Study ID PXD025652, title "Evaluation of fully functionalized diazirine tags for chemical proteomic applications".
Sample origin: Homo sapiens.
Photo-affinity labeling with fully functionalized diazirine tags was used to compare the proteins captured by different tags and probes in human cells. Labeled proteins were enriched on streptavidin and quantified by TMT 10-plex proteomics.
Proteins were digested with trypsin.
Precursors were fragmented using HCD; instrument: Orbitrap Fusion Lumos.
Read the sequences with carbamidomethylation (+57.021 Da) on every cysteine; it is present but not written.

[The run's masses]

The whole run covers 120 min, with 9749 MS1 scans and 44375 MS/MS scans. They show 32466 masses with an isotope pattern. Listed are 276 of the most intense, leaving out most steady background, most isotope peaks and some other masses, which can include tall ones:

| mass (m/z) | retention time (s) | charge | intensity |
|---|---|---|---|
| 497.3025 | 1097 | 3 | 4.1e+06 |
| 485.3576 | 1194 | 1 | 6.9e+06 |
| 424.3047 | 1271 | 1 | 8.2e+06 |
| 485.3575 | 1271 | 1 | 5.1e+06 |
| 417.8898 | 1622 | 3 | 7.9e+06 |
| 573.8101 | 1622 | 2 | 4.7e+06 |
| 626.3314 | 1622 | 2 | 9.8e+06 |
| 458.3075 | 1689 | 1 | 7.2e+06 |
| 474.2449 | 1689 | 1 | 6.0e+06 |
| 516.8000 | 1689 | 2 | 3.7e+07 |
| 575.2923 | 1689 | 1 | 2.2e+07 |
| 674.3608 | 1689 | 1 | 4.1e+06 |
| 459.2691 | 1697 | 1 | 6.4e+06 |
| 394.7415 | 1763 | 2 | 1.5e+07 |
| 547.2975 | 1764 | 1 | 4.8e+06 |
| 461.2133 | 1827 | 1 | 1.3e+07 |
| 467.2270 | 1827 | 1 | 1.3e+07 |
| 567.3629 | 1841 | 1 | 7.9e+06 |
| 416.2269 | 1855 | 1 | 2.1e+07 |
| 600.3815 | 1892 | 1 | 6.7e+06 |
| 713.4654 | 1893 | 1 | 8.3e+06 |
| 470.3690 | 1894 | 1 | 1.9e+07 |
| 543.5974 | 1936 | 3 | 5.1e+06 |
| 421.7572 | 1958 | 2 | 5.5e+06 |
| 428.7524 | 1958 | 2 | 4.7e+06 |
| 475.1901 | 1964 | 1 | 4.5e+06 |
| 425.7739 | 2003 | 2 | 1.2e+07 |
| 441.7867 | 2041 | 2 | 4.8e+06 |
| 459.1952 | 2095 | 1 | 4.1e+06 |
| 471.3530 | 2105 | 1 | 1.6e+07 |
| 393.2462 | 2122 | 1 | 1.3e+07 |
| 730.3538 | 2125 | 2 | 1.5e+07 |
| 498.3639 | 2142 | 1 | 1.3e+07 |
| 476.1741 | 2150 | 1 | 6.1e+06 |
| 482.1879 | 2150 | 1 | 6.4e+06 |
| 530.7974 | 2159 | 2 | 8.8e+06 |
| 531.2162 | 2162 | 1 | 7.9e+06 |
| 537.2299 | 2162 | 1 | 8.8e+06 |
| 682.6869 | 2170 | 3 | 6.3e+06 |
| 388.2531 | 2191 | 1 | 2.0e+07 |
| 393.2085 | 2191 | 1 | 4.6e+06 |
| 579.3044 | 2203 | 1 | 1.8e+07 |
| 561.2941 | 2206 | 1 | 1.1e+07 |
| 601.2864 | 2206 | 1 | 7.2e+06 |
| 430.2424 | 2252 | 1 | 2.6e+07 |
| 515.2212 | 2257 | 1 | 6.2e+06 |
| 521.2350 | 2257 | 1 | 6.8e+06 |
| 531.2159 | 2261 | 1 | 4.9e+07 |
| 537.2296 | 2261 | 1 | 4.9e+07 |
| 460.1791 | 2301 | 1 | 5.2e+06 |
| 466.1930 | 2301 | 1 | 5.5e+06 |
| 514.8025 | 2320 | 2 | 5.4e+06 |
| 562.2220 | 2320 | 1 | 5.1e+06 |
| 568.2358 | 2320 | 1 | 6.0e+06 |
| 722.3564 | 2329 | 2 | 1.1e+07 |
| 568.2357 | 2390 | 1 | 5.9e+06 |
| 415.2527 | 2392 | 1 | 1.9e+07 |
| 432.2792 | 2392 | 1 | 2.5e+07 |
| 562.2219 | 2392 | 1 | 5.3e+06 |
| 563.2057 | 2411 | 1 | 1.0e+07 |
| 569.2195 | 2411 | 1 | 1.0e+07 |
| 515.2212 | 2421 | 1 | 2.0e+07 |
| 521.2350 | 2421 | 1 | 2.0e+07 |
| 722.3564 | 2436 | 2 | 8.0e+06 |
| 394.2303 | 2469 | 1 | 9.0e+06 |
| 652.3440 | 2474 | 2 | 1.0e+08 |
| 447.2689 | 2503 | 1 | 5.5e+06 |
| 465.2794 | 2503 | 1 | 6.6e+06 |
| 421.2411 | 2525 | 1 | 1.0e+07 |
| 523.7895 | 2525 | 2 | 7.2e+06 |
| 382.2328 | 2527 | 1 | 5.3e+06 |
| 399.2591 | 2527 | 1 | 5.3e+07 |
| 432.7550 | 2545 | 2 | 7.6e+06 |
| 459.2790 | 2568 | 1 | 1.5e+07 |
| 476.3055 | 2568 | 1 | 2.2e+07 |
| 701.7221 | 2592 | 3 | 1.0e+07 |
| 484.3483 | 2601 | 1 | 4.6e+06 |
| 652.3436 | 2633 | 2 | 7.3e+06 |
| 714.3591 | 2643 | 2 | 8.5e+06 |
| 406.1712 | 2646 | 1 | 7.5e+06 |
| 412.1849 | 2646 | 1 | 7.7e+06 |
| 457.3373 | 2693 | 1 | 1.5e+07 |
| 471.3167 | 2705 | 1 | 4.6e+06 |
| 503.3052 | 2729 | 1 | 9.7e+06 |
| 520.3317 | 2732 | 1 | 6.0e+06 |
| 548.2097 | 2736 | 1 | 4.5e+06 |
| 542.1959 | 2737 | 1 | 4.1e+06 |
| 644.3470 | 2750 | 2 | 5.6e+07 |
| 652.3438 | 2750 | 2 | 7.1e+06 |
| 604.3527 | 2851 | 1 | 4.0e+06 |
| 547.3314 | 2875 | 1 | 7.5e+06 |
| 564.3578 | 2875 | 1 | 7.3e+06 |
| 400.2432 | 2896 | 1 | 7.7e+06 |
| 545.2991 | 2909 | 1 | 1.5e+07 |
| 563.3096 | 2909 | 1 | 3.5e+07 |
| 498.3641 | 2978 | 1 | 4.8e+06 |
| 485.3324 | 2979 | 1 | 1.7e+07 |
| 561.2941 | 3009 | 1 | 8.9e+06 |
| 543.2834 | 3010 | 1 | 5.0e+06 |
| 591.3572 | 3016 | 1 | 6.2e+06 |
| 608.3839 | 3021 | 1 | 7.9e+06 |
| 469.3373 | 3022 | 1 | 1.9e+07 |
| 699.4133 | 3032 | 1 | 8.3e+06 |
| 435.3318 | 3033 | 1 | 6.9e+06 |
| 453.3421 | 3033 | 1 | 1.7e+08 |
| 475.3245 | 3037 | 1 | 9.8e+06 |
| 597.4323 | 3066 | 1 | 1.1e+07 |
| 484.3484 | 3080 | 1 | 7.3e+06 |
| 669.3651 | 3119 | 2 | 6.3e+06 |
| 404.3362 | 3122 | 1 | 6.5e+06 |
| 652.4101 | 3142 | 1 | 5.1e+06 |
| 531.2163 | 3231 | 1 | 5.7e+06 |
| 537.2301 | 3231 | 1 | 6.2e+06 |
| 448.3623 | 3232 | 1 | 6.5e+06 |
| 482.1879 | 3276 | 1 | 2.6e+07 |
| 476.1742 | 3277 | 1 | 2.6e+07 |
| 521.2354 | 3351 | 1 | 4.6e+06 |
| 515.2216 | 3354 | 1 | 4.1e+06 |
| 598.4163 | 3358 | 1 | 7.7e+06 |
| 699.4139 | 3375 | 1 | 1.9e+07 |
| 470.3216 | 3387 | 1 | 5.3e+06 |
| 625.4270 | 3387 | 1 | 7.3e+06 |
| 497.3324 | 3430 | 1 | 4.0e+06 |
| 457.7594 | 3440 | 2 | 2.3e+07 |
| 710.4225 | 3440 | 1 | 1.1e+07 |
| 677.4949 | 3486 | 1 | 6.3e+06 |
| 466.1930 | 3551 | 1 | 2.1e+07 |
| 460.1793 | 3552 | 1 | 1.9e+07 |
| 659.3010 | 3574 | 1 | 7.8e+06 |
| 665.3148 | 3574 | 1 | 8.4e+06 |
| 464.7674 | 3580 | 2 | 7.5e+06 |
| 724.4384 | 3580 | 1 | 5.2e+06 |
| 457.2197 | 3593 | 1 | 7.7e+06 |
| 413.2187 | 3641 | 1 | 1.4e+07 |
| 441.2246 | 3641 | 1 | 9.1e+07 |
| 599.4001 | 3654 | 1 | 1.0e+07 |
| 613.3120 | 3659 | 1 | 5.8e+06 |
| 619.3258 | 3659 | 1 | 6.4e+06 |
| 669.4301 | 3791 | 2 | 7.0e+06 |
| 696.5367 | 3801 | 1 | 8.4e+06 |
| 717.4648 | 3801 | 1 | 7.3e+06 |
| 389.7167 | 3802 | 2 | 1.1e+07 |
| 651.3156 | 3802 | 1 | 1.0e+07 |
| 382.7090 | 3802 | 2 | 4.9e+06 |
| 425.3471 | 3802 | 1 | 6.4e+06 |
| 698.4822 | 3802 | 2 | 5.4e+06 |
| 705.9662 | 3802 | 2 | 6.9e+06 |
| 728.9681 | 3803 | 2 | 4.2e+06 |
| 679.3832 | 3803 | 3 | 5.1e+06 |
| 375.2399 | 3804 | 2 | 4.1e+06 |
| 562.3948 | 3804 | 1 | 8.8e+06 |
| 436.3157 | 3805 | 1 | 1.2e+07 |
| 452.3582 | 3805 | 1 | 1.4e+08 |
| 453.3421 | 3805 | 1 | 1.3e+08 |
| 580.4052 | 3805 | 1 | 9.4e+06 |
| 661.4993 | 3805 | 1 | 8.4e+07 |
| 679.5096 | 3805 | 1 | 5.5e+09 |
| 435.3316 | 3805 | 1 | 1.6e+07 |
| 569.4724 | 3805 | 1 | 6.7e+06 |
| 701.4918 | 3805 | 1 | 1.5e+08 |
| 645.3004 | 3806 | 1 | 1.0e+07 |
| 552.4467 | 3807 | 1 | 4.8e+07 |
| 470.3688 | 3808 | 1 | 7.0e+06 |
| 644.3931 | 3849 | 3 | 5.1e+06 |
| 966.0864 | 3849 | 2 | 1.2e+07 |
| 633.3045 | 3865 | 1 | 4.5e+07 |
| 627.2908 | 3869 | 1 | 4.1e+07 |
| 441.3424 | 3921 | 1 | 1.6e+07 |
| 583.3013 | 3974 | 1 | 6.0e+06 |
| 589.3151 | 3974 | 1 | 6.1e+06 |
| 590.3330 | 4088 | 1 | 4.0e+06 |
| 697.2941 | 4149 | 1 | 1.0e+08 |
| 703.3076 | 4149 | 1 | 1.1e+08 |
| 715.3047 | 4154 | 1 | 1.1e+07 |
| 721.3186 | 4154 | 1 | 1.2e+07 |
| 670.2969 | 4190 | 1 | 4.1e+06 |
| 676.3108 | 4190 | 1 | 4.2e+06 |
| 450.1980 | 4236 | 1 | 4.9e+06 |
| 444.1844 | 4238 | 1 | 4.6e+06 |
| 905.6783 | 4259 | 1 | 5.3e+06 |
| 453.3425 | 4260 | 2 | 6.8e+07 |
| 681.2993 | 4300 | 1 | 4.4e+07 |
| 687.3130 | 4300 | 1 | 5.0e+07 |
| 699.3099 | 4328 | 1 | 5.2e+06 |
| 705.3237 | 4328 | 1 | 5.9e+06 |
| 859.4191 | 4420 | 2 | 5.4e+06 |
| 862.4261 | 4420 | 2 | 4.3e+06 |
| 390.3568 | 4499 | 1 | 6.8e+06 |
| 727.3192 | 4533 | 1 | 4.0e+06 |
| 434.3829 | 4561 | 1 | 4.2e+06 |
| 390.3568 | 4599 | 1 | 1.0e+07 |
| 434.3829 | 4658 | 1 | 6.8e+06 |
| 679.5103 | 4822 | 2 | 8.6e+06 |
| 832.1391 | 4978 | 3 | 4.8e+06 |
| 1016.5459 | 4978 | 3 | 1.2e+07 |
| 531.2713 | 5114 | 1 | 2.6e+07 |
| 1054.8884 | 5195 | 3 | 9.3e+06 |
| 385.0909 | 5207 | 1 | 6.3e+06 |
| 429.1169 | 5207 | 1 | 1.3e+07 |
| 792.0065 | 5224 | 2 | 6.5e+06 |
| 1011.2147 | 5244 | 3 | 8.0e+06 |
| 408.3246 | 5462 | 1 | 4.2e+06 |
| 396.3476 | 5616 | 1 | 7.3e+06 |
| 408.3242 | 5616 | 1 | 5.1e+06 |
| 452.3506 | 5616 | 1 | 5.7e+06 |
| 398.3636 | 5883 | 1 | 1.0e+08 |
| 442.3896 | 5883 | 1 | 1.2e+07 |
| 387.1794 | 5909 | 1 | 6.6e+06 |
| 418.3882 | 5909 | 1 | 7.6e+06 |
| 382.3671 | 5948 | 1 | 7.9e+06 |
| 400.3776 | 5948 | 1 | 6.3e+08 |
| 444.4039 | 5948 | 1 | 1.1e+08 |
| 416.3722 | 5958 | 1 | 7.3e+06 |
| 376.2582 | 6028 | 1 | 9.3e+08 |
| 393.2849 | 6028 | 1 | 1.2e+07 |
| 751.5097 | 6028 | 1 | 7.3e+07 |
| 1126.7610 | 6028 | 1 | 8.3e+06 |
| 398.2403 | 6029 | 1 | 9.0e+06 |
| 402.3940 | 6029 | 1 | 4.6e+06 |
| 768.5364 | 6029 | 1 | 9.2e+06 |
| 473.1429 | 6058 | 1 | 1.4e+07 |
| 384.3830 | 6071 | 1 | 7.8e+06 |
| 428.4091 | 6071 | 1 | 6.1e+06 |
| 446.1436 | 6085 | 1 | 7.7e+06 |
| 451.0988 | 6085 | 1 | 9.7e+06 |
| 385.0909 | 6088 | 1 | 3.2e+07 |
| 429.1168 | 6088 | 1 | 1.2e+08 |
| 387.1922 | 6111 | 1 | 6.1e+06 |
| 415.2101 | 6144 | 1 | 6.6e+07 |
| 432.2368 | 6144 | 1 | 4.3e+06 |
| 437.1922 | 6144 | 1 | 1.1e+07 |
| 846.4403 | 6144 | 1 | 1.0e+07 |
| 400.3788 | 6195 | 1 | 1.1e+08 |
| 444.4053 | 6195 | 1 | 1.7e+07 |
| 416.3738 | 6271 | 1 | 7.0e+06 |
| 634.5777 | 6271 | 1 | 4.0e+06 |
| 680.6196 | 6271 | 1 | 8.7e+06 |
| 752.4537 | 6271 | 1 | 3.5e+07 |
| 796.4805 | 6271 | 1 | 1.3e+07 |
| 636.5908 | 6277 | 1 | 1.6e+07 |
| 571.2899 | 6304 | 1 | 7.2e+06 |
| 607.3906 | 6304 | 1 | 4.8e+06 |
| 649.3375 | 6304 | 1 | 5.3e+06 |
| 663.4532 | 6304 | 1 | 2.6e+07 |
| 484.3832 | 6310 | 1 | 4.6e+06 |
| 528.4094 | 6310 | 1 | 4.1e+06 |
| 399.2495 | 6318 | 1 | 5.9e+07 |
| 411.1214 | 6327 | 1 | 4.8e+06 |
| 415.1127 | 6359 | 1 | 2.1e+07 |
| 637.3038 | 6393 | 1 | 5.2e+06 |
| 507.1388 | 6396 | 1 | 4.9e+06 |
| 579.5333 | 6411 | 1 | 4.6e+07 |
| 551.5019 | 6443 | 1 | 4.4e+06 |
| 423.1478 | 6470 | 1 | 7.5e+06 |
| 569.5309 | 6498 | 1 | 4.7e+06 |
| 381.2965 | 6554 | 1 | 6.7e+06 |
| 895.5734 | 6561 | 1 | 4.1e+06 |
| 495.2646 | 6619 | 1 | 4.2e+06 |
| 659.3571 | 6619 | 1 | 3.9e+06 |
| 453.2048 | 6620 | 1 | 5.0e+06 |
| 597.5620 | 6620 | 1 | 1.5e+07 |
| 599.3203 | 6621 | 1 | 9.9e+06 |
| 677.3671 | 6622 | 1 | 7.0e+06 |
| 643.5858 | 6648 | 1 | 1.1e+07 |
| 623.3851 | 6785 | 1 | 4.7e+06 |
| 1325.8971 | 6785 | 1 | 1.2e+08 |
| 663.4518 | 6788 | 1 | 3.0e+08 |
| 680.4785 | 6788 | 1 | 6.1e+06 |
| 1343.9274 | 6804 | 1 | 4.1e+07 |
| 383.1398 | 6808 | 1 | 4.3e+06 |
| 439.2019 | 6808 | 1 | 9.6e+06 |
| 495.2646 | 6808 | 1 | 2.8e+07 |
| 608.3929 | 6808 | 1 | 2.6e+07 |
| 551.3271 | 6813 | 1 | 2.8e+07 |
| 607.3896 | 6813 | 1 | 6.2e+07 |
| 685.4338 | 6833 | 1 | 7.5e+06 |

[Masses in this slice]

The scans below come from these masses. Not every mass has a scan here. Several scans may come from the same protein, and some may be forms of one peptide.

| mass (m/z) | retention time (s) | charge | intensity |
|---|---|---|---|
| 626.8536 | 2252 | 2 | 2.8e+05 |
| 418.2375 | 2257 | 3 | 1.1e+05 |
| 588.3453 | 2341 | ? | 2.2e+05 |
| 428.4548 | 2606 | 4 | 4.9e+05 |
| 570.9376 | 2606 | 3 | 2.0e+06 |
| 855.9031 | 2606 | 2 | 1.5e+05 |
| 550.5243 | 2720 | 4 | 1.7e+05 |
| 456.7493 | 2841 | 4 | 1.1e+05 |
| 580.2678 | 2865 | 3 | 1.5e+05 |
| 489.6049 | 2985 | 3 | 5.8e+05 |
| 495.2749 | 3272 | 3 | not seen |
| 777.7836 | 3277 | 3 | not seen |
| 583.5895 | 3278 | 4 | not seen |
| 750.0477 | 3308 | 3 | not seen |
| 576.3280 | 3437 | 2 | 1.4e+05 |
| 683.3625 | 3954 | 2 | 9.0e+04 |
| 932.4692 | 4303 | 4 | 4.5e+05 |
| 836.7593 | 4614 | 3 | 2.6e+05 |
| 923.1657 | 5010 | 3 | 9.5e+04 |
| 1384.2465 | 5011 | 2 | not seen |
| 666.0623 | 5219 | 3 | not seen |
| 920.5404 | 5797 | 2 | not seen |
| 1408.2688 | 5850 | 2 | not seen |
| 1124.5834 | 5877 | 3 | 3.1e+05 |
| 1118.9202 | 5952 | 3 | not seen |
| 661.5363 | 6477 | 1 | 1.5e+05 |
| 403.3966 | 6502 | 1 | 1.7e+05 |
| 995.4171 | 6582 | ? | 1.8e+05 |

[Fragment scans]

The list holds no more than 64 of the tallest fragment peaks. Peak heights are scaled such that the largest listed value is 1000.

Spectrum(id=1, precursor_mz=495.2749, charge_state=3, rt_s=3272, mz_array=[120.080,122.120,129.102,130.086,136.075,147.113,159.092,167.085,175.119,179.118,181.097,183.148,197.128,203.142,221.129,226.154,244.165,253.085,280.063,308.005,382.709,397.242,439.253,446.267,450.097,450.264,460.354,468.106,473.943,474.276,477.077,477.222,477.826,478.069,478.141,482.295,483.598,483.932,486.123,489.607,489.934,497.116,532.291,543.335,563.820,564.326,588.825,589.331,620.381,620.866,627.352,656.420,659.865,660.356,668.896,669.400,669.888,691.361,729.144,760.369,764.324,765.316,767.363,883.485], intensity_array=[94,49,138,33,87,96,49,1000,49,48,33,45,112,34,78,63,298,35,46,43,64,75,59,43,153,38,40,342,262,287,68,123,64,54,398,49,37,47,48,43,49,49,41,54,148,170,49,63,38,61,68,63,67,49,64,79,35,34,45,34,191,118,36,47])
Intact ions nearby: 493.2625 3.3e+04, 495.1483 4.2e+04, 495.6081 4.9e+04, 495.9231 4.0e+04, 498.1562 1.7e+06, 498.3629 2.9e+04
Best match: M[+15.9949]PLYGLHLWLPK (0.99)
From: NADH-ubiquinone oxidoreductase chain 4 (MT-ND4, P03905)
Fragment ions: y1-H2O at 129.102 | y1-NH3 at 130.086 | imm. Y at 136.075 | y1 at 147.113 | imm. W at 159.092 | b2-CH4SO at 181.097 | y2-H2O at 226.154 | y2 at 244.165 | y6^2+ at 397.242 | y11^3+ at 446.267 | precursor-CH4SO^3+ at 473.943 | precursor-CH4SO^3+ isotope at 474.276 | y8^2+ at 482.295 | precursor-NH3^3+ at 489.607 | y4 at 543.335 | y9^2+ at 563.820 | y9^2+ isotope at 564.326 | y10^2+ at 620.381 | b6-CH4SO at 627.352 | y5 at 656.420 | b11-H2O^2+ at 660.356 | y11^2+ at 668.896 | y11^2+ isotope at 669.400 | b6 at 691.361

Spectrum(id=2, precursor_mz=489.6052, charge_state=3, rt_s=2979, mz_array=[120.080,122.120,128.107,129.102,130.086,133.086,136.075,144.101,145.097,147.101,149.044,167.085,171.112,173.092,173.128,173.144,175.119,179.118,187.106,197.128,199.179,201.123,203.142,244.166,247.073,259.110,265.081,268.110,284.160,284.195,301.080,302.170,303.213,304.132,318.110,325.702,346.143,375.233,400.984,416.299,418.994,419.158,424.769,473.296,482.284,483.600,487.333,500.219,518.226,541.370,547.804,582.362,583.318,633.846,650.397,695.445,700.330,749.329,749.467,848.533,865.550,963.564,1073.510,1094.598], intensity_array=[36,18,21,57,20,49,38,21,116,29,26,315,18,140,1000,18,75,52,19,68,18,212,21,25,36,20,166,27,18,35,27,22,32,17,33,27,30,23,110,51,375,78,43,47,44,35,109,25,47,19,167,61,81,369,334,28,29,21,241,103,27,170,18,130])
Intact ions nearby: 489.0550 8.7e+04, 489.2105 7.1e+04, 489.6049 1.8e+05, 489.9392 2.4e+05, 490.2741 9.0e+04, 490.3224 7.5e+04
Best match: TVTAMDVVYALKR (0.99)
From: Histone H4 (H4C1, P62805)
Fragment ions: imm. Y at 136.075 | internal TA-CO at 145.097 | internal TA at 173.092 | a2 at 173.128 | y1 at 175.119 | b2 at 201.123 | internal MD at 247.073 | b3-H2O at 284.160 | b3 at 302.170 | y2 at 303.213 | internal TAM at 304.132 | internal AMD at 318.110 | y5^2+ at 325.702 | internal MDV at 346.143 | y6^2+ at 375.233 | y3 at 416.299 | internal TAMD at 419.158 | y7^2+ at 424.769 | y8^2+ at 482.284 | precursor-H2O^3+ at 483.600 | y4 at 487.333 | y9^2+ at 547.804 | y10^2+ at 583.318 | y11^2+ at 633.846 | y5 at 650.397 | b7-H2O at 700.330 | y6 at 749.467 | y7 at 848.533 | y8 at 963.564 | y9 at 1094.598

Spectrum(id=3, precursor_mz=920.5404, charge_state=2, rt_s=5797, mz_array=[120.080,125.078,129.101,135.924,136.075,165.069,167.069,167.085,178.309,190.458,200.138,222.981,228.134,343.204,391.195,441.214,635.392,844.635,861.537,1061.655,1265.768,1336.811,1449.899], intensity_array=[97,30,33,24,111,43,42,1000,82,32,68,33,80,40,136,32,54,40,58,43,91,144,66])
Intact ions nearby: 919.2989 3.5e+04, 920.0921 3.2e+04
Best match: NLYIAGFSLLLSFLLR (0.90)
From: B-cell receptor-associated protein 31 (BCAP31, P51572)
Fragment ions: imm. F at 120.080 | imm. Y at 136.075 | a2 at 200.138 | b2 at 228.134 | b3 at 391.195 | y5 at 635.392 | y9 at 1061.655 | y11 at 1265.768 | y12 at 1336.811 | y13 at 1449.899

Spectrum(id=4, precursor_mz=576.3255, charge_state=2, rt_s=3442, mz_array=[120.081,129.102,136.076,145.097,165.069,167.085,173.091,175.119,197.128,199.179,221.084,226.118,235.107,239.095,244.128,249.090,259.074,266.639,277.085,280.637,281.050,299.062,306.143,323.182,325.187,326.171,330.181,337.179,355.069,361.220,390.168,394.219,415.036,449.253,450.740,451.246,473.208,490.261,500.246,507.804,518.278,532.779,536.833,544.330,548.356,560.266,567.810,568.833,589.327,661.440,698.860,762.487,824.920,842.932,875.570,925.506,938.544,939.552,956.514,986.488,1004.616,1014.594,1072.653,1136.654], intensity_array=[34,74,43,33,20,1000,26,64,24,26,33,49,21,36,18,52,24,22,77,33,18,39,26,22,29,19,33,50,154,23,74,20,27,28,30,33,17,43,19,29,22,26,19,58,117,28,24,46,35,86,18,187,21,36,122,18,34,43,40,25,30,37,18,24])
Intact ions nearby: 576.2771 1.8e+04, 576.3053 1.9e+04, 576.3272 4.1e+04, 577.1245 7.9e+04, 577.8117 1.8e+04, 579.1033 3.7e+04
Best match: M[+15.9949]ELTIFILR (0.99)
From: Thiol S-methyltransferase TMT1A (TMT1A, Q9H8H3)
Fragment ions: imm. F at 120.081 | y1 at 175.119 | a2 at 249.090 | b2-H2O at 259.074 | b2 at 277.085 | b3-CH4SO at 326.171 | b3 at 390.168 | b4-H2O at 473.208 | precursor-CH4SO^2+ at 544.330 | y4 at 548.356 | precursor-NH3^2+ at 567.810 | y5 at 661.440 | y6 at 762.487 | y7 at 875.570 | y8 at 1004.616

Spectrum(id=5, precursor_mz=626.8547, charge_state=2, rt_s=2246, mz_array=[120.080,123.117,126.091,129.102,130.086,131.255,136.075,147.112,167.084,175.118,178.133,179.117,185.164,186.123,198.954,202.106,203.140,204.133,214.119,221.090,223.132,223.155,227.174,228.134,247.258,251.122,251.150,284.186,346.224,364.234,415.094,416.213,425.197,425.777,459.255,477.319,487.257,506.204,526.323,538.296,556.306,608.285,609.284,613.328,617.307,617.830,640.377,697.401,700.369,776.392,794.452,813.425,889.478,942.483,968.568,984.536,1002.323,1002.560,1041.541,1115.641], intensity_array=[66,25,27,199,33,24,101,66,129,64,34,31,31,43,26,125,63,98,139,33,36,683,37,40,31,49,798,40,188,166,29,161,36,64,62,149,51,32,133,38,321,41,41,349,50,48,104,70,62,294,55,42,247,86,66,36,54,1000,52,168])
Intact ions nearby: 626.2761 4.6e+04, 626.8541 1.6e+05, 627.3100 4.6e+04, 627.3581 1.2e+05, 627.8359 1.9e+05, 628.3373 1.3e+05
Best match: HILLYGPPGTGK (0.50); HLLLYGPPGTGK (0.50)
Mass alone cannot separate the I and L versions.
From: ATPase family AAA domain-containing protein 3B (ATAD3B, Q5T9A4) (or a close relative)
Fragment ions (best match): y1-H2O at 129.102 | y1-NH3 at 130.086 | imm. Y at 136.075 | y1 at 147.112 | y2-H2O at 186.123 | y2 at 204.133 | internal YG at 221.090 | a2 at 223.155 | internal IL at 227.174 | b2 at 251.150 | b3-H2O at 346.224 | b3 at 364.234 | y5 at 459.255 | b4 at 477.319 | y6-H2O at 538.296 | y6 at 556.306 | y7 at 613.328 | b5 at 640.377 | b6 at 697.401 | y8 at 776.392 | b7 at 794.452 | y9 at 889.478 | y10 at 1002.560 | y11 at 1115.641

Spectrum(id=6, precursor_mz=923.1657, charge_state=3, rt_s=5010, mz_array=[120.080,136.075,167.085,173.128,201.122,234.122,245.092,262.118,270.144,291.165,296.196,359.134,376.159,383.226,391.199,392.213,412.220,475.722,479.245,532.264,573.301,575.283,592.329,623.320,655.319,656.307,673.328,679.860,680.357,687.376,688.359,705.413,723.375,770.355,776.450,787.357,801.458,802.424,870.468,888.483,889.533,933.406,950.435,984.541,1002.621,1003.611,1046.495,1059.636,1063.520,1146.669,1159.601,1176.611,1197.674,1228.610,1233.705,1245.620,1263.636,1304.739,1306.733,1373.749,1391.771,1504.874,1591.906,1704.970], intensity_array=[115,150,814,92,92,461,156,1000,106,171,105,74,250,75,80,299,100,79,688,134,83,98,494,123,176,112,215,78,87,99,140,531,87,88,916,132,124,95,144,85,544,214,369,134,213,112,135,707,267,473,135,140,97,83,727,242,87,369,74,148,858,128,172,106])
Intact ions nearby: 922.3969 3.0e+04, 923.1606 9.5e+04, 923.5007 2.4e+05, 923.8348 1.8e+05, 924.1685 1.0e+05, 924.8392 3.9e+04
Best match: NFNPTVNYILSISASSGLIALLSTGSK (0.99)
From: Translocon-associated protein subunit gamma (SSR3, Q9UNL2)
Fragment ions: imm. F at 120.080 | imm. Y at 136.075 | internal TV-CO at 173.128 | internal TV at 201.122 | a2 at 234.122 | b2-NH3 at 245.092 | b2 at 262.118 | y3 at 291.165 | b3-NH3 at 359.134 | b3 at 376.159 | internal NYI at 391.199 | y4 at 392.213 | internal NPTV at 412.220 | y5 at 479.245 | internal PTVNY at 575.283 | y6 at 592.329 | b6-H2O at 655.319 | b6-NH3 at 656.307 | b6 at 673.328 | y7 at 705.413 | y8 at 776.450 | y9 at 889.533 | b8-NH3 at 933.406 | b8 at 950.435 | y10 at 1002.621 | b9-NH3 at 1046.495 | y11 at 1059.636 | b9 at 1063.520 | y12 at 1146.669 | b10 at 1176.611 | y13 at 1233.705 | b11-H2O at 1245.620 | b11 at 1263.636 | y14 at 1304.739 | y15-H2O at 1373.749 | y15 at 1391.771 | y18 at 1704.970

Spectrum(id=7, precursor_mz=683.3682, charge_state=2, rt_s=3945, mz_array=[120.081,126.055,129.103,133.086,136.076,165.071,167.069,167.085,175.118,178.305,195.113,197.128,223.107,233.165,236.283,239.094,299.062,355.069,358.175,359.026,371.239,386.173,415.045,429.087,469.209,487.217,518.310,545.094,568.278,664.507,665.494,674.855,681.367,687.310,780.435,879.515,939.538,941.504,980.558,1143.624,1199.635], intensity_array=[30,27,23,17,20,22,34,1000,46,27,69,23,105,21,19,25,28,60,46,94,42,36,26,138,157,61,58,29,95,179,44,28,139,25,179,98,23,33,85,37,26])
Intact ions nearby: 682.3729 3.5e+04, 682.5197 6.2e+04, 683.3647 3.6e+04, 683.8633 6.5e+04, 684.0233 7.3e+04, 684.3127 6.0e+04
Best match: [+27.9949]-PPYTVVYFPVR (0.85)
From: Glutathione S-transferase P (GSTP1, P09211)
Fragment ions: imm. F at 120.081 | b1 at 126.055 | imm. Y at 136.076 | y1 at 175.118 | a2 at 195.113 | internal PV at 197.128 | b2 at 223.107 | a3 at 358.175 | y3 at 371.239 | b3 at 386.173 | b4-H2O at 469.209 | b4 at 487.217 | y4 at 518.310 | b5-H2O at 568.278 | precursor-NH3^2+ at 674.855 | y5 at 681.367 | y6 at 780.435 | y7 at 879.515 | y8 at 980.558 | y9 at 1143.624

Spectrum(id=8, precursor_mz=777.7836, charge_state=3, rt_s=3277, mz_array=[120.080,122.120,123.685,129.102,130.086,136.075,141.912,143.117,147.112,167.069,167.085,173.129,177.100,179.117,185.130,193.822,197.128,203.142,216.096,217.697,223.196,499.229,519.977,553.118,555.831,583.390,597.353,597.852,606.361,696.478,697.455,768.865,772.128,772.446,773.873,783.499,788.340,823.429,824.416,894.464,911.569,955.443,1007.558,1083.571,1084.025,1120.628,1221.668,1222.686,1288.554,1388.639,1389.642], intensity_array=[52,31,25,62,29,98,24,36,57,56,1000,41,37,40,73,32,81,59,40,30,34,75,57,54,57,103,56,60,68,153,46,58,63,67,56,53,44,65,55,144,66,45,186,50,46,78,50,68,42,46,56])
Best match: RLVTLISQQATLLASNEAFKK (0.99)
From: B-cell receptor-associated protein 31 (BCAP31, P51572)
Fragment ions: imm. F at 120.080 | y1-H2O at 129.102 | y1-NH3 at 130.086 | y1 at 147.112 | b10^2+ at 555.831 | b5 at 583.390 | b11-H2O^2+ at 597.353 | b11-NH3^2+ at 597.852 | b11^2+ at 606.361 | b6 at 696.478 | b7 at 783.499 | y7 at 823.429 | y8 at 894.464 | b8 at 911.569 | y9 at 1007.558 | y10 at 1120.628 | y11 at 1221.668

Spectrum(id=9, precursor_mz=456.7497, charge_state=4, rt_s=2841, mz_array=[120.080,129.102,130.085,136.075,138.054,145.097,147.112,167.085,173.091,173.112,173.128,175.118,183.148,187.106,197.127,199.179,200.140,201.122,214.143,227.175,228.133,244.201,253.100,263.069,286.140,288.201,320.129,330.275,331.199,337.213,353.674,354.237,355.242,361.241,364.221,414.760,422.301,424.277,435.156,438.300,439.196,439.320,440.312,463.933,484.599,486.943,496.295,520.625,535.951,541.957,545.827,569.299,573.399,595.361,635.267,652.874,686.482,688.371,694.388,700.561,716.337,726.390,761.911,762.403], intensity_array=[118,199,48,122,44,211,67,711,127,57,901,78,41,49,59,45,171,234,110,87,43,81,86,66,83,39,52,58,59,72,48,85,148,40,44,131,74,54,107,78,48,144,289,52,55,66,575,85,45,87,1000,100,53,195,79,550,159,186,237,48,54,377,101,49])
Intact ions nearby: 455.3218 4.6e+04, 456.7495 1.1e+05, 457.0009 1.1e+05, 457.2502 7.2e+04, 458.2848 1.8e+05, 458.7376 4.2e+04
Against scan 2, the neutral mass is about 357.18 Da heavier. Shared peaks include scan 2's b2 and y1. Shifted by that mass, divided by the ion's charge: that scan's y9^2+ to 726.390 (y12^2+ here), y10^2+ to 761.911 (y13^2+ here).
Best match: TVTAM[+15.9949]DVVYALKRQGR (0.99)
From: Histone H4 (H4C1, P62805)
Fragment ions: imm. Y at 136.075 | internal TA-CO at 145.097 | internal TA at 173.091 | a2 at 173.128 | y1 at 175.118 | b2 at 201.122 | internal M[+15.9949]D at 263.069 | internal TAM[+15.9949] at 320.129 | y8^3+ at 331.199 | y9^3+ at 364.221 | y7^2+ at 414.760 | internal TAM[+15.9949]D at 435.156 | y12^3+ at 484.599 | y8^2+ at 496.295 | y14^3+ at 541.957 | y9^2+ at 545.827 | y10^2+ at 595.361 | b6 at 635.267 | y11^2+ at 652.874 | y12-CH4SO^2+ at 694.388 | b7-H2O at 716.337 | y12^2+ at 726.390 | y13^2+ at 761.911

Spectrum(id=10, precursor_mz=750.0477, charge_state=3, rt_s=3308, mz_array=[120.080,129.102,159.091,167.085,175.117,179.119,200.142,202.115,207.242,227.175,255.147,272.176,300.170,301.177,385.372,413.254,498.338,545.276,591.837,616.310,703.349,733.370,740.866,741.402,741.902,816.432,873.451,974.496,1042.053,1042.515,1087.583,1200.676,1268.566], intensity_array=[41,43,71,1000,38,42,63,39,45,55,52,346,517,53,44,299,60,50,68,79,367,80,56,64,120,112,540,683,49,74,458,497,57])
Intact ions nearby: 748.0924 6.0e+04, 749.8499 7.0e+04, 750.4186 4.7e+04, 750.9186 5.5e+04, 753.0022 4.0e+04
Best match: no reliable match

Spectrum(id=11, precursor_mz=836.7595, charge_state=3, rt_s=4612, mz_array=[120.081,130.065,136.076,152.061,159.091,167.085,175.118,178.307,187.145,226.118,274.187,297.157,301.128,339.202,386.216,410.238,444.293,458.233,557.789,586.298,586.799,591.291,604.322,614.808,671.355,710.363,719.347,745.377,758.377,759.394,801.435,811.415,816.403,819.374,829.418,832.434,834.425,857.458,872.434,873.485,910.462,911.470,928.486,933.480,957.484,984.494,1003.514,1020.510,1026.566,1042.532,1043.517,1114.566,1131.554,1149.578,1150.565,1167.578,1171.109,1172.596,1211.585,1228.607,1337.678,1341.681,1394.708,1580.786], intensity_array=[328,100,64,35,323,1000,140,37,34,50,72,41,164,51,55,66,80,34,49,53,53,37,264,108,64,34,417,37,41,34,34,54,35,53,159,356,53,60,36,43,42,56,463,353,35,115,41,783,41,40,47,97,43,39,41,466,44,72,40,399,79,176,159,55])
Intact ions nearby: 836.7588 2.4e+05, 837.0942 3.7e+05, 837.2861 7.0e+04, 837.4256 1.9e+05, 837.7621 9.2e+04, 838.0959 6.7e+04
Best match: APQIGGSFAVWGGLFSTIDCGLVR (0.99)
From: Mitochondrial import inner membrane translocase subunit Tim17-B (TIMM17B, O60830)
Fragment ions: imm. F at 120.081 | imm. W at 159.091 | y1 at 175.118 | internal PQ at 226.118 | y2 at 274.187 | b3 at 297.157 | internal WGG at 301.128 | internal PQI at 339.202 | b4 at 410.238 | y4 at 444.293 | y5 at 604.322 | y6 at 719.347 | b8 at 758.377 | b9-H2O at 811.415 | b9 at 829.418 | y7 at 832.434 | b10 at 928.486 | y8 at 933.480 | y18-NH3^2+ at 984.494 | y9 at 1020.510 | b11 at 1114.566 | y10-H2O at 1149.578 | y10 at 1167.578 | b13-NH3 at 1211.585 | b13 at 1228.607 | y12 at 1337.678 | b14 at 1341.681 | y13 at 1394.708 | y14 at 1580.786

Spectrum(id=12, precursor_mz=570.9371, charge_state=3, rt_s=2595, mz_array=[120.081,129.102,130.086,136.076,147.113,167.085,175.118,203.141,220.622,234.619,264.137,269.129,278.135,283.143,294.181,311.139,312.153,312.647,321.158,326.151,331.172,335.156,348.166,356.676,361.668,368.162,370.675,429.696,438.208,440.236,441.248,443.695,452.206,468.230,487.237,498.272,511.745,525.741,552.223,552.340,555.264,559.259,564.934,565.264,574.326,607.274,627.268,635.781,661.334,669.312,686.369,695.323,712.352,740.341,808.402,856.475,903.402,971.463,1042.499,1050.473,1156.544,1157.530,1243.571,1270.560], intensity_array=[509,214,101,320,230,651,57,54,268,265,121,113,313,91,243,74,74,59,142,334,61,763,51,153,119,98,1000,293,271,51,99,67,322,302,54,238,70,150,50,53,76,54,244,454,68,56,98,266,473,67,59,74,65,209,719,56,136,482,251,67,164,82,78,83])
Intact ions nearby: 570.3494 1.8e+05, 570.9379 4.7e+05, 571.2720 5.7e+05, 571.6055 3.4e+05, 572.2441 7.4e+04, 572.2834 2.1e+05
Best match: RSSHSNAYFYGFFK (0.99)
From: CAAX prenyl protease 1 homolog (ZMPSTE24, O75844)
Fragment ions: imm. F at 120.081 | y1-H2O at 129.102 | y1-NH3 at 130.086 | imm. Y at 136.076 | y1 at 147.113 | b4^2+ at 234.619 | b5-H2O^2+ at 269.129 | b5^2+ at 278.135 | internal YF-CO at 283.143 | y2 at 294.181 | internal YF at 311.139 | b6-H2O^2+ at 326.151 | b3 at 331.172 | b6^2+ at 335.156 | b7-H2O^2+ at 361.668 | internal FYG at 368.162 | b7^2+ at 370.675 | a4 at 440.236 | y3 at 441.248 | b8-NH3^2+ at 443.695 | b8^2+ at 452.206 | b4 at 468.230 | y4 at 498.272 | b9^2+ at 525.741 | b5 at 555.264 | precursor-H2O^3+ at 564.934 | precursor-NH3^3+ at 565.264 | b10^2+ at 607.274 | b11-NH3^2+ at 627.268 | b11^2+ at 635.781 | y5 at 661.334 | b6 at 669.312 | a7 at 712.352 | b7 at 740.341 | y6 at 808.402 | b8 at 903.402 | y7 at 971.463 | y8 at 1042.499 | b9 at 1050.473 | y9 at 1156.544 | y10 at 1243.571 | b11 at 1270.560

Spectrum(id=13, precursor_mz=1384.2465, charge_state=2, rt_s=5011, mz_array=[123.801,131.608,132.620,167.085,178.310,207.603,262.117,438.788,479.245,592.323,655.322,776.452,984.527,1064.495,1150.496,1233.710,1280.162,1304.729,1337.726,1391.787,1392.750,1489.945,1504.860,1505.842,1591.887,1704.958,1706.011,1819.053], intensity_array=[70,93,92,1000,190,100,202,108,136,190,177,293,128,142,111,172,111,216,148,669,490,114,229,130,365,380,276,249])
Same neutral mass as scan 6, in a different charge state and at about the same time. The peaks in common include scan 6's b2, y5, y6, y8, y13, y14, y15 and y18.
Best match: NFNPTVNYILSISASSGLIALLSTGSK (0.90)
From: Translocon-associated protein subunit gamma (SSR3, Q9UNL2)
Fragment ions: b2 at 262.117 | y5 at 479.245 | y6 at 592.323 | b6-H2O at 655.322 | y8 at 776.452 | y13 at 1233.710 | y14 at 1304.729 | y15 at 1391.787 | y16 at 1504.860 | y17 at 1591.887 | y18 at 1704.958

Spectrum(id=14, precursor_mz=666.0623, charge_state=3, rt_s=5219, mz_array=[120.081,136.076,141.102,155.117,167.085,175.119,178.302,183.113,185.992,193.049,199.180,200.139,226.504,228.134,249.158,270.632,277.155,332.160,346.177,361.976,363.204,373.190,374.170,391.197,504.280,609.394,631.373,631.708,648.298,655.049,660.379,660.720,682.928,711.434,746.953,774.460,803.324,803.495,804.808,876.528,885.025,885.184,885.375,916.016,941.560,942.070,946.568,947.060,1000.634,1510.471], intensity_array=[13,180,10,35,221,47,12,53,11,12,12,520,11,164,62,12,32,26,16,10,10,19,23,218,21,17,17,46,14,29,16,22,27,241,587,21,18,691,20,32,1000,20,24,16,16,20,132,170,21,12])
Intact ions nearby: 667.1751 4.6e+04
Best match: NLYIAGFSLLLSFLLRR (0.99)
From: B-cell receptor-associated protein 31 (BCAP31, P51572)
Fragment ions: imm. F at 120.081 | imm. Y at 136.076 | y1 at 175.119 | a2 at 200.139 | b2 at 228.134 | internal LY-CO at 249.158 | internal LY at 277.155 | a3 at 363.204 | b3-H2O at 373.190 | b3-NH3 at 374.170 | b3 at 391.197 | b4 at 504.280 | y10^2+ at 609.394 | y11^2+ at 682.928 | y12^2+ at 711.434 | y13^2+ at 746.953 | y6-NH3 at 774.460 | y14^2+ at 803.495 | y15^2+ at 885.025 | y16^2+ at 941.560 | y16^2+ isotope at 942.070 | y8-NH3 at 1000.634

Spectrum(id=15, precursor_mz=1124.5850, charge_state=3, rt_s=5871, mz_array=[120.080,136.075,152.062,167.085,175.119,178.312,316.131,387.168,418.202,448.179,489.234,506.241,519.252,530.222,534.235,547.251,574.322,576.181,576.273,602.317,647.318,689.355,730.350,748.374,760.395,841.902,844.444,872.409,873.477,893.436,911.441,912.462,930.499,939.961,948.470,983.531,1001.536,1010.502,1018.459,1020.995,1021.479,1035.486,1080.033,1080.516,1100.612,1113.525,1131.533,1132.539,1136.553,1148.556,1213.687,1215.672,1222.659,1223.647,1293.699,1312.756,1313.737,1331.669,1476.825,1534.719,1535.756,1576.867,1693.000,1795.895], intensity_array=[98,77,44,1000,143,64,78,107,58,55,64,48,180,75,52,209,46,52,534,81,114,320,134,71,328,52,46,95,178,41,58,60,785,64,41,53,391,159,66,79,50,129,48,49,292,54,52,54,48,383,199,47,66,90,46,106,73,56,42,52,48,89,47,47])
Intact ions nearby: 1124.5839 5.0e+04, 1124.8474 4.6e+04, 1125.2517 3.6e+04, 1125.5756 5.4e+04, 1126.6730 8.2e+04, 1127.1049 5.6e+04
Best match: FDVNAPDLYIPAM[+15.9949]AFITYVLVAGLALGTQDR with an M+1 precursor (0.98)
From: Protein YIF1B (YIF1B, Q5BJH7)
Fragment ions: imm. F at 120.080 | imm. Y at 136.075 | y1 at 175.119 | internal PAM[+15.9949] at 316.131 | internal PAM[+15.9949]A at 387.168 | y3 at 418.202 | internal PDLY at 489.234 | y4 at 519.252 | b5-NH3 at 530.222 | internal PAM[+15.9949]AF at 534.235 | b5 at 547.251 | y5 at 576.273 | internal PDLYI at 602.317 | internal PAM[+15.9949]AFI at 647.318 | y6 at 689.355 | y7 at 760.395 | b8 at 872.409 | y8 at 873.477 | y9 at 930.499 | y10-H2O at 983.531 | y10 at 1001.536 | b9-NH3 at 1018.459 | b9 at 1035.486 | y11 at 1100.612 | b10-NH3 at 1131.533 | b10-NH3 isotope at 1132.539 | b10 at 1148.556 | y12 at 1213.687 | y13 at 1312.756 | b14 at 1534.719 | y15 at 1576.867

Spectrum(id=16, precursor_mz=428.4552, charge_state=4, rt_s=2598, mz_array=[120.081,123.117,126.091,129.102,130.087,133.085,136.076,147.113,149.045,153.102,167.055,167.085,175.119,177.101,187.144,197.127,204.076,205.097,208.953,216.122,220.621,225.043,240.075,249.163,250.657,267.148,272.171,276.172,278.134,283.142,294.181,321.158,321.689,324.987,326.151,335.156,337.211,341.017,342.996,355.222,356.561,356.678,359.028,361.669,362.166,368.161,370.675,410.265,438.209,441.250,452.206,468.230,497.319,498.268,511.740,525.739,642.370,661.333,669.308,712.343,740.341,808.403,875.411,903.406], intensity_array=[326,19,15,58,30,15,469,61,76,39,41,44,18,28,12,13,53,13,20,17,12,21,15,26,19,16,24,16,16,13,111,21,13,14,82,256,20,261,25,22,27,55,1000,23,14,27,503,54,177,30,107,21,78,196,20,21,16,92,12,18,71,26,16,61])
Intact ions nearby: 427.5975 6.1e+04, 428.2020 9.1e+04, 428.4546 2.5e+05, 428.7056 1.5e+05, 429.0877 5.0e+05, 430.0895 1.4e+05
The same neutral mass as scan 12, at another charge and at about the same time. Recurring here: that scan's b8^2+, b9^2+, y1, y2, y3, y4, y5 and y6.
Best match: RSSHSNAYFYGFFK (0.99)
From: CAAX prenyl protease 1 homolog (ZMPSTE24, O75844)
Fragment ions: imm. F at 120.081 | y1-H2O at 129.102 | y1-NH3 at 130.087 | imm. Y at 136.076 | y1 at 147.113 | internal GF-CO at 177.101 | internal GF at 205.097 | y2-H2O at 276.172 | b5^2+ at 278.134 | y2 at 294.181 | b6-H2O^2+ at 326.151 | b6^2+ at 335.156 | b7-H2O^2+ at 361.669 | internal FYG at 368.161 | b7^2+ at 370.675 | y3 at 441.250 | b8^2+ at 452.206 | b4 at 468.230 | y4 at 498.268 | b9^2+ at 525.739 | y5 at 661.333 | b6 at 669.308 | a7 at 712.343 | b7 at 740.341 | y6 at 808.403 | a8 at 875.411 | b8 at 903.406

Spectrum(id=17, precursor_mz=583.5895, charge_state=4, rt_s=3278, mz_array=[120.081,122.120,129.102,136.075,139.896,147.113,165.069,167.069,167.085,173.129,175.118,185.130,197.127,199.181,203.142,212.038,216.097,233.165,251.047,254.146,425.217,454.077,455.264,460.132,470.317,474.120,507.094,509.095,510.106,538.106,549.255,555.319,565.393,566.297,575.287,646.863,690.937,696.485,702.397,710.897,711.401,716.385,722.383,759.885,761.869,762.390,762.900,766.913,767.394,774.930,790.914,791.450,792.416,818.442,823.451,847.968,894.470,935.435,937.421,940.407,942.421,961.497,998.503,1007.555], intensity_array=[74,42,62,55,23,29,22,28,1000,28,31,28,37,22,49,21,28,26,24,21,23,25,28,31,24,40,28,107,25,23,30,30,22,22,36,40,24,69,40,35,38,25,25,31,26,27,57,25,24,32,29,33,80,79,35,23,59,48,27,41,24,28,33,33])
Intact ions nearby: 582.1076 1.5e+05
Same neutral mass as scan 8, in a different charge state and at about the same time. The peaks in common include scan 8's b6, y1, y8 and y9.
Best match: RLVTLISQQATLLASNEAFKK (0.90)
From: B-cell receptor-associated protein 31 (BCAP31, P51572)
Fragment ions: imm. F at 120.081 | y1-H2O at 129.102 | y1 at 147.113 | b4 at 470.317 | b5-H2O at 565.393 | y12^2+ at 646.863 | b6 at 696.485 | y13^2+ at 710.897 | y13^2+ isotope at 711.401 | y14^2+ at 774.930 | y15^2+ at 818.442 | y8 at 894.470 | y9 at 1007.555

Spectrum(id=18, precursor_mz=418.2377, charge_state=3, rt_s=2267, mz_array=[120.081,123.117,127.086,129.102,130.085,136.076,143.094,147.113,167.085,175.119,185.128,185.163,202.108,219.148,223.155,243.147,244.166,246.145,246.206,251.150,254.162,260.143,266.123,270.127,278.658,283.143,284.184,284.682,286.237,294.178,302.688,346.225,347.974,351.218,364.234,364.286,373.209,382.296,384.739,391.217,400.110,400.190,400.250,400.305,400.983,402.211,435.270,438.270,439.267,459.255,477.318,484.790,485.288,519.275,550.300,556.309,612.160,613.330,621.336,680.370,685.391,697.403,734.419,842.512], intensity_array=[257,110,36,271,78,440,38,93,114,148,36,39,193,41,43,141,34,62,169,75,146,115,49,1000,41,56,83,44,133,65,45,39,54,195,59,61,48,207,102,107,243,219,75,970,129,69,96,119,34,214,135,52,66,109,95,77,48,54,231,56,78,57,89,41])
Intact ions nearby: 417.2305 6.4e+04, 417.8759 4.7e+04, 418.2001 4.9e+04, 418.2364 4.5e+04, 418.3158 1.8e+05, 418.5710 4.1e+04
Best match: HILLYGPPGTGK (0.50); HLLLYGPPGTGK (0.50)
Mass alone cannot separate the I and L versions.
From: ATPase family AAA domain-containing protein 3B (ATAD3B, Q5T9A4) (or a close relative)
Fragment ions (best match): y1-H2O at 129.102 | y1-NH3 at 130.085 | imm. Y at 136.076 | y1 at 147.113 | a2 at 223.155 | b2 at 251.150 | y6^2+ at 278.658 | b3-H2O at 346.225 | b3 at 364.234 | y5 at 459.255 | b4 at 477.318 | y6 at 556.309 | y7 at 613.330 | b6 at 697.403

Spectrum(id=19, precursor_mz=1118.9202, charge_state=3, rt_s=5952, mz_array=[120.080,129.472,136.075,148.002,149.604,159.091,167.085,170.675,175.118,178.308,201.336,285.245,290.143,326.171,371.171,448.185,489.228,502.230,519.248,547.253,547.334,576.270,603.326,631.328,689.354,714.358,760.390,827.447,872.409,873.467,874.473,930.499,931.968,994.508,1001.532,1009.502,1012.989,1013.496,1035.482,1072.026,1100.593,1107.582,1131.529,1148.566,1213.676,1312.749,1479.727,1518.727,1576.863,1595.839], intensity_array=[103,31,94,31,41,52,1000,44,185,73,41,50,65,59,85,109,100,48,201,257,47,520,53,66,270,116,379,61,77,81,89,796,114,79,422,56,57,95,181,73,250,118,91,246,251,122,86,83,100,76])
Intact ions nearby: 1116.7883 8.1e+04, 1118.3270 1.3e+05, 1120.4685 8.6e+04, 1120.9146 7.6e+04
Best match: FDVNAPDLYIPAMAFITYVLVAGLALGTQDR (0.99)
From: Protein YIF1B (YIF1B, Q5BJH7)
Fragment ions: imm. F at 120.080 | imm. Y at 136.075 | y1 at 175.118 | y2 at 290.143 | internal PDL at 326.171 | internal PAMA at 371.171 | internal PDLY at 489.228 | y4-NH3 at 502.230 | y4 at 519.248 | b5 at 547.253 | y5 at 576.270 | internal PAMAFI at 631.328 | y6 at 689.354 | y7 at 760.390 | b8 at 872.409 | y8 at 873.467 | y8 isotope at 874.473 | y9 at 930.499 | y10 at 1001.532 | b9 at 1035.482 | y11 at 1100.593 | b10-NH3 at 1131.529 | b10 at 1148.566 | y12 at 1213.676 | y13 at 1312.749 | b14 at 1518.727 | y15 at 1576.863 | y30-NH3^2+ at 1595.839

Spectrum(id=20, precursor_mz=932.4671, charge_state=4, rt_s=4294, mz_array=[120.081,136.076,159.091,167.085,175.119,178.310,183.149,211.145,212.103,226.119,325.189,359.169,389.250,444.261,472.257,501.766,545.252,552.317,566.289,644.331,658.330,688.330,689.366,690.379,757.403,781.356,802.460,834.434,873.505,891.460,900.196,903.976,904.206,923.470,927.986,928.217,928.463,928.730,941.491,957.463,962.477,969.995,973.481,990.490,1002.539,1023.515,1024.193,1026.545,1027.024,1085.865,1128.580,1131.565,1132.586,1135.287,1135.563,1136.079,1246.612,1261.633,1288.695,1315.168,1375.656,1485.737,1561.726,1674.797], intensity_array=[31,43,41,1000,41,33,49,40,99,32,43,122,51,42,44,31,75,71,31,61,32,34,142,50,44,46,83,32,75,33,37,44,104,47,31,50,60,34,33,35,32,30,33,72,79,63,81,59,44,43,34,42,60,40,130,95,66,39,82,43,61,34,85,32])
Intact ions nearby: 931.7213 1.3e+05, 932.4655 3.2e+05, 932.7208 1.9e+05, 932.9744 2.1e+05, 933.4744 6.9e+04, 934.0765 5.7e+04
Best match: IPNFWVTTFVN[+0.9840]HPQVSALLGEEDEEALHYLTR (0.45); IPNFWVTTFVNHPQVSALLGEEDEEALHYLTR with an M+1 precursor (0.45)
The extra dalton could be deamidation or an isotope peak.
From: Protein SET (SET, Q01105)
Fragment ions (best match): imm. F at 120.081 | imm. Y at 136.076 | imm. W at 159.091 | y1 at 175.119 | a2 at 183.149 | b2 at 211.145 | internal PN at 212.103 | internal PQ at 226.119 | b3 at 325.189 | internal PNF at 359.169 | y3 at 389.250 | a4 at 444.261 | b4 at 472.257 | y8^2+ at 501.766 | internal PNFW at 545.252 | y4 at 552.317 | y9^2+ at 566.289 | b5 at 658.330 | y11^2+ at 688.330 | y5 at 689.366 | b6 at 757.403 | y13^2+ at 781.356 | y6 at 802.460 | y7 at 873.505 | b15^2+ at 891.460 | y24^3+ at 923.470 | precursor-NH3^4+ at 928.217 | precursor-NH3^4+ isotope at 928.463 | b8-H2O at 941.491 | y17^2+ at 973.481 | y8 at 1002.539 | b18^2+ at 1027.024 | y28^3+ at 1085.865 | y9 at 1131.565 | y20^2+ at 1135.563 | y10 at 1246.612 | y22^2+ at 1261.633 | y11 at 1375.656 | y26^2+ at 1485.737 | y13 at 1561.726 | y14 at 1674.797

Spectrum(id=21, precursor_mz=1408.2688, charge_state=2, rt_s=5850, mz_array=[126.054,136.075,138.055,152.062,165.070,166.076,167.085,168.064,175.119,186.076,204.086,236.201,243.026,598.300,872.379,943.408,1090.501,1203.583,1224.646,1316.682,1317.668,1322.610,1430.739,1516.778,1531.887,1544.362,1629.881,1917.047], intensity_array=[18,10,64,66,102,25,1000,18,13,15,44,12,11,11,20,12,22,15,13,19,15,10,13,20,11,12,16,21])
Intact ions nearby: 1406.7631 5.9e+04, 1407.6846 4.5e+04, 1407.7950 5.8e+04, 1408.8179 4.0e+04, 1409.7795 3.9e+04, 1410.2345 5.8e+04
Best match: VVGTGTSLALSSLLSLLLFAGMQMYSR (0.90)
From: Dolichyl-diphosphooligosaccharide--protein glycosyltransferase subunit KCP2 (KRTCAP2, Q8N6L1)
Fragment ions: imm. Y at 136.075 | y1 at 175.119 | y7 at 872.379 | y8 at 943.408 | y9 at 1090.501 | y10 at 1203.583 | y11 at 1316.682 | y13 at 1516.778 | y14 at 1629.881 | y17 at 1917.047

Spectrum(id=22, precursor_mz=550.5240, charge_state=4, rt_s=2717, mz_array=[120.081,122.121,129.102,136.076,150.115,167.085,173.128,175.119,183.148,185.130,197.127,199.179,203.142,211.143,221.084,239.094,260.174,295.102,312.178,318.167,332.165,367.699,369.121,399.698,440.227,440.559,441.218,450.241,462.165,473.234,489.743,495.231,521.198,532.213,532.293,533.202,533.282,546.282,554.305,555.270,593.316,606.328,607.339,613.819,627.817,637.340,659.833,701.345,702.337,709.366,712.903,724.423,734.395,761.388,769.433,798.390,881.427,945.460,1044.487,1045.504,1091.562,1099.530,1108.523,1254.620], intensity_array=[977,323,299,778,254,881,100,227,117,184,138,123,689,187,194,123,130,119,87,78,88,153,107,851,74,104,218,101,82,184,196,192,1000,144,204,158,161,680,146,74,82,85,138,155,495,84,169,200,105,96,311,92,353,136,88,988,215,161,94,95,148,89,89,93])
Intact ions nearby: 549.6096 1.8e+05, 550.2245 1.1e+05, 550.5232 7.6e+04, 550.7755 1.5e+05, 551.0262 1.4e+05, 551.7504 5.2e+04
Best match: NKDHPAFAPLYFPM[+15.9949]ELHR (0.99)
From: Heme oxygenase 2 (HMOX2, P30519)
Fragment ions: imm. F at 120.081 | imm. Y at 136.076 | y1 at 175.119 | internal PL-CO at 183.148 | internal PL at 211.143 | y2 at 312.178 | b6^2+ at 332.165 | y6-CH4SO^2+ at 367.699 | y6^2+ at 399.698 | y10^3+ at 440.227 | y10^3+ isotope at 440.559 | b8^2+ at 441.218 | y7^2+ at 473.234 | b9^2+ at 489.743 | b4 at 495.231 | b10^2+ at 546.282 | y4 at 554.305 | b11^2+ at 627.817 | y5-CH4SO at 637.340 | y10^2+ at 659.833 | y5 at 701.345 | y6-CH4SO at 734.395 | y6 at 798.390 | b8 at 881.427 | y7 at 945.460 | b10 at 1091.562 | y8 at 1108.523 | b11 at 1254.620

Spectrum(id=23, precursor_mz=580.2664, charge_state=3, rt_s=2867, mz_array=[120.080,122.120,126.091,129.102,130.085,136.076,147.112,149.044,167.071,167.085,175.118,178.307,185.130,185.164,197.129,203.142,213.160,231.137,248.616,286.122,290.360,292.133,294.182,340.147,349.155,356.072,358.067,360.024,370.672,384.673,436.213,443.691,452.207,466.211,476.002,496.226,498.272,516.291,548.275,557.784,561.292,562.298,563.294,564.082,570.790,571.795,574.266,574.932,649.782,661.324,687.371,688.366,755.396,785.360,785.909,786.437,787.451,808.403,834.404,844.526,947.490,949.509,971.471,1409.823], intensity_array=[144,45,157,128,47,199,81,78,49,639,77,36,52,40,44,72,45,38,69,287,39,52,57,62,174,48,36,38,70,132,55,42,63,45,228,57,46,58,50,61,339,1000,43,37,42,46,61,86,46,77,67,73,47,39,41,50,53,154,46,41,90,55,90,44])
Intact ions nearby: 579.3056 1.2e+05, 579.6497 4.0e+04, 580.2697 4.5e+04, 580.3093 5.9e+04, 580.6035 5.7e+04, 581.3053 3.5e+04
Against scan 16, this peptide measures about 27.99 Da heavier. Recurring here: that scan's y1, y2, y4 and y6. Shifted by that mass, divided by the ion's charge: that scan's b4 to 496.226, b5^2+ to 292.133, b6^2+ to 349.155, b7^2+ to 384.673.
Best match: [+27.9949]-RSSHSNAYFYGFFK (0.80)
From: CAAX prenyl protease 1 homolog (ZMPSTE24, O75844), if the peptide is right
Fragment ions: imm. F at 120.080 | y1-H2O at 129.102 | y1-NH3 at 130.085 | imm. Y at 136.076 | y1 at 147.112 | b4^2+ at 248.616 | b5^2+ at 292.133 | y2 at 294.182 | b6-H2O^2+ at 340.147 | b6^2+ at 349.155 | b7^2+ at 384.673 | b4 at 496.226 | y4 at 498.272 | precursor-H2O^3+ at 574.266 | b11^2+ at 649.782 | y6 at 808.403 | y7 at 971.471

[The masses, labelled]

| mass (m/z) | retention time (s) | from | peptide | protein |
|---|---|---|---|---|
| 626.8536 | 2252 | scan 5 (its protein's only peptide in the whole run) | HILLYGPPGTGK (I or L uncertain) | ATAD3B (or a close relative) (rests on one peptide) |
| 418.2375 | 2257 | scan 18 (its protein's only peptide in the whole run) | HILLYGPPGTGK (I or L uncertain) | ATAD3B (or a close relative) (rests on one peptide) |
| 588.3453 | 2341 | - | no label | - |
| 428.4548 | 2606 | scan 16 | RSSHSNAYFYGFFK | ZMPSTE24 |
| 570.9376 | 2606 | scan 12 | RSSHSNAYFYGFFK | ZMPSTE24 |
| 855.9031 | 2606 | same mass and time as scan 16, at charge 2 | RSSHSNAYFYGFFK | ZMPSTE24 |
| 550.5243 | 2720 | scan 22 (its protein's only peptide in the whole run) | NKDHPAFAPLYFPM[+15.9949]ELHR | HMOX2 (rests on one peptide) |
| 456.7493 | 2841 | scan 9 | TVTAM[+15.9949]DVVYALKRQGR | H4C1 |
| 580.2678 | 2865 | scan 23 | [+27.9949]-RSSHSNAYFYGFFK (uncertain) | ZMPSTE24, if the peptide is right |
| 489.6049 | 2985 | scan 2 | TVTAMDVVYALKR | H4C1 |
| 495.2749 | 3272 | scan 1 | M[+15.9949]PLYGLHLWLPK | MT-ND4 |
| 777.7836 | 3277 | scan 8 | RLVTLISQQATLLASNEAFKK | BCAP31 |
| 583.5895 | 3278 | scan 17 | RLVTLISQQATLLASNEAFKK | BCAP31 |
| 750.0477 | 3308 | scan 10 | no label | - |
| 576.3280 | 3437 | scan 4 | M[+15.9949]ELTIFILR | TMT1A |
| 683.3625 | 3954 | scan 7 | [+27.9949]-PPYTVVYFPVR | GSTP1 |
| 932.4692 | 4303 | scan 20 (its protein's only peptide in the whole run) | IPNFWVTTFVN[+0.9840]HPQVSALLGEEDEEALHYLTR (uncertain) | SET (rests on one peptide) |
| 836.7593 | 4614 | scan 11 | APQIGGSFAVWGGLFSTIDCGLVR | TIMM17B |
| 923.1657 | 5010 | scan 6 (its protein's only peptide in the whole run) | NFNPTVNYILSISASSGLIALLSTGSK | SSR3 (rests on one peptide) |
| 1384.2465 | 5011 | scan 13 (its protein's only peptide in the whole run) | NFNPTVNYILSISASSGLIALLSTGSK | SSR3 (rests on one peptide) |
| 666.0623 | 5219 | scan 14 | NLYIAGFSLLLSFLLRR | BCAP31 |
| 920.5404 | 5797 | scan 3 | NLYIAGFSLLLSFLLR | BCAP31 |
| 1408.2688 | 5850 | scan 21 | VVGTGTSLALSSLLSLLLFAGMQMYSR | KRTCAP2 |
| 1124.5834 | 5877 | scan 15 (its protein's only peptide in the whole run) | FDVNAPDLYIPAM[+15.9949]AFITYVLVAGLALGTQDR with an M+1 precursor | YIF1B (rests on one peptide) |
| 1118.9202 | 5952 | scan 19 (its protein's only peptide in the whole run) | FDVNAPDLYIPAMAFITYVLVAGLALGTQDR | YIF1B (rests on one peptide) |
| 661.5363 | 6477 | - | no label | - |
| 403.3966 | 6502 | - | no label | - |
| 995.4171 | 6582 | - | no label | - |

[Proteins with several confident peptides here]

- Scans 2 and 9: 2 peptides of Histone H4 (H4C1, P62805). These scans cover residues 81-96 of its 103 residues.
- Scans 3, 8, 14 and 17: 3 peptides of B-cell receptor-associated protein 31 (BCAP31, P51572). These scans cover residues 102-138 of its 246 residues.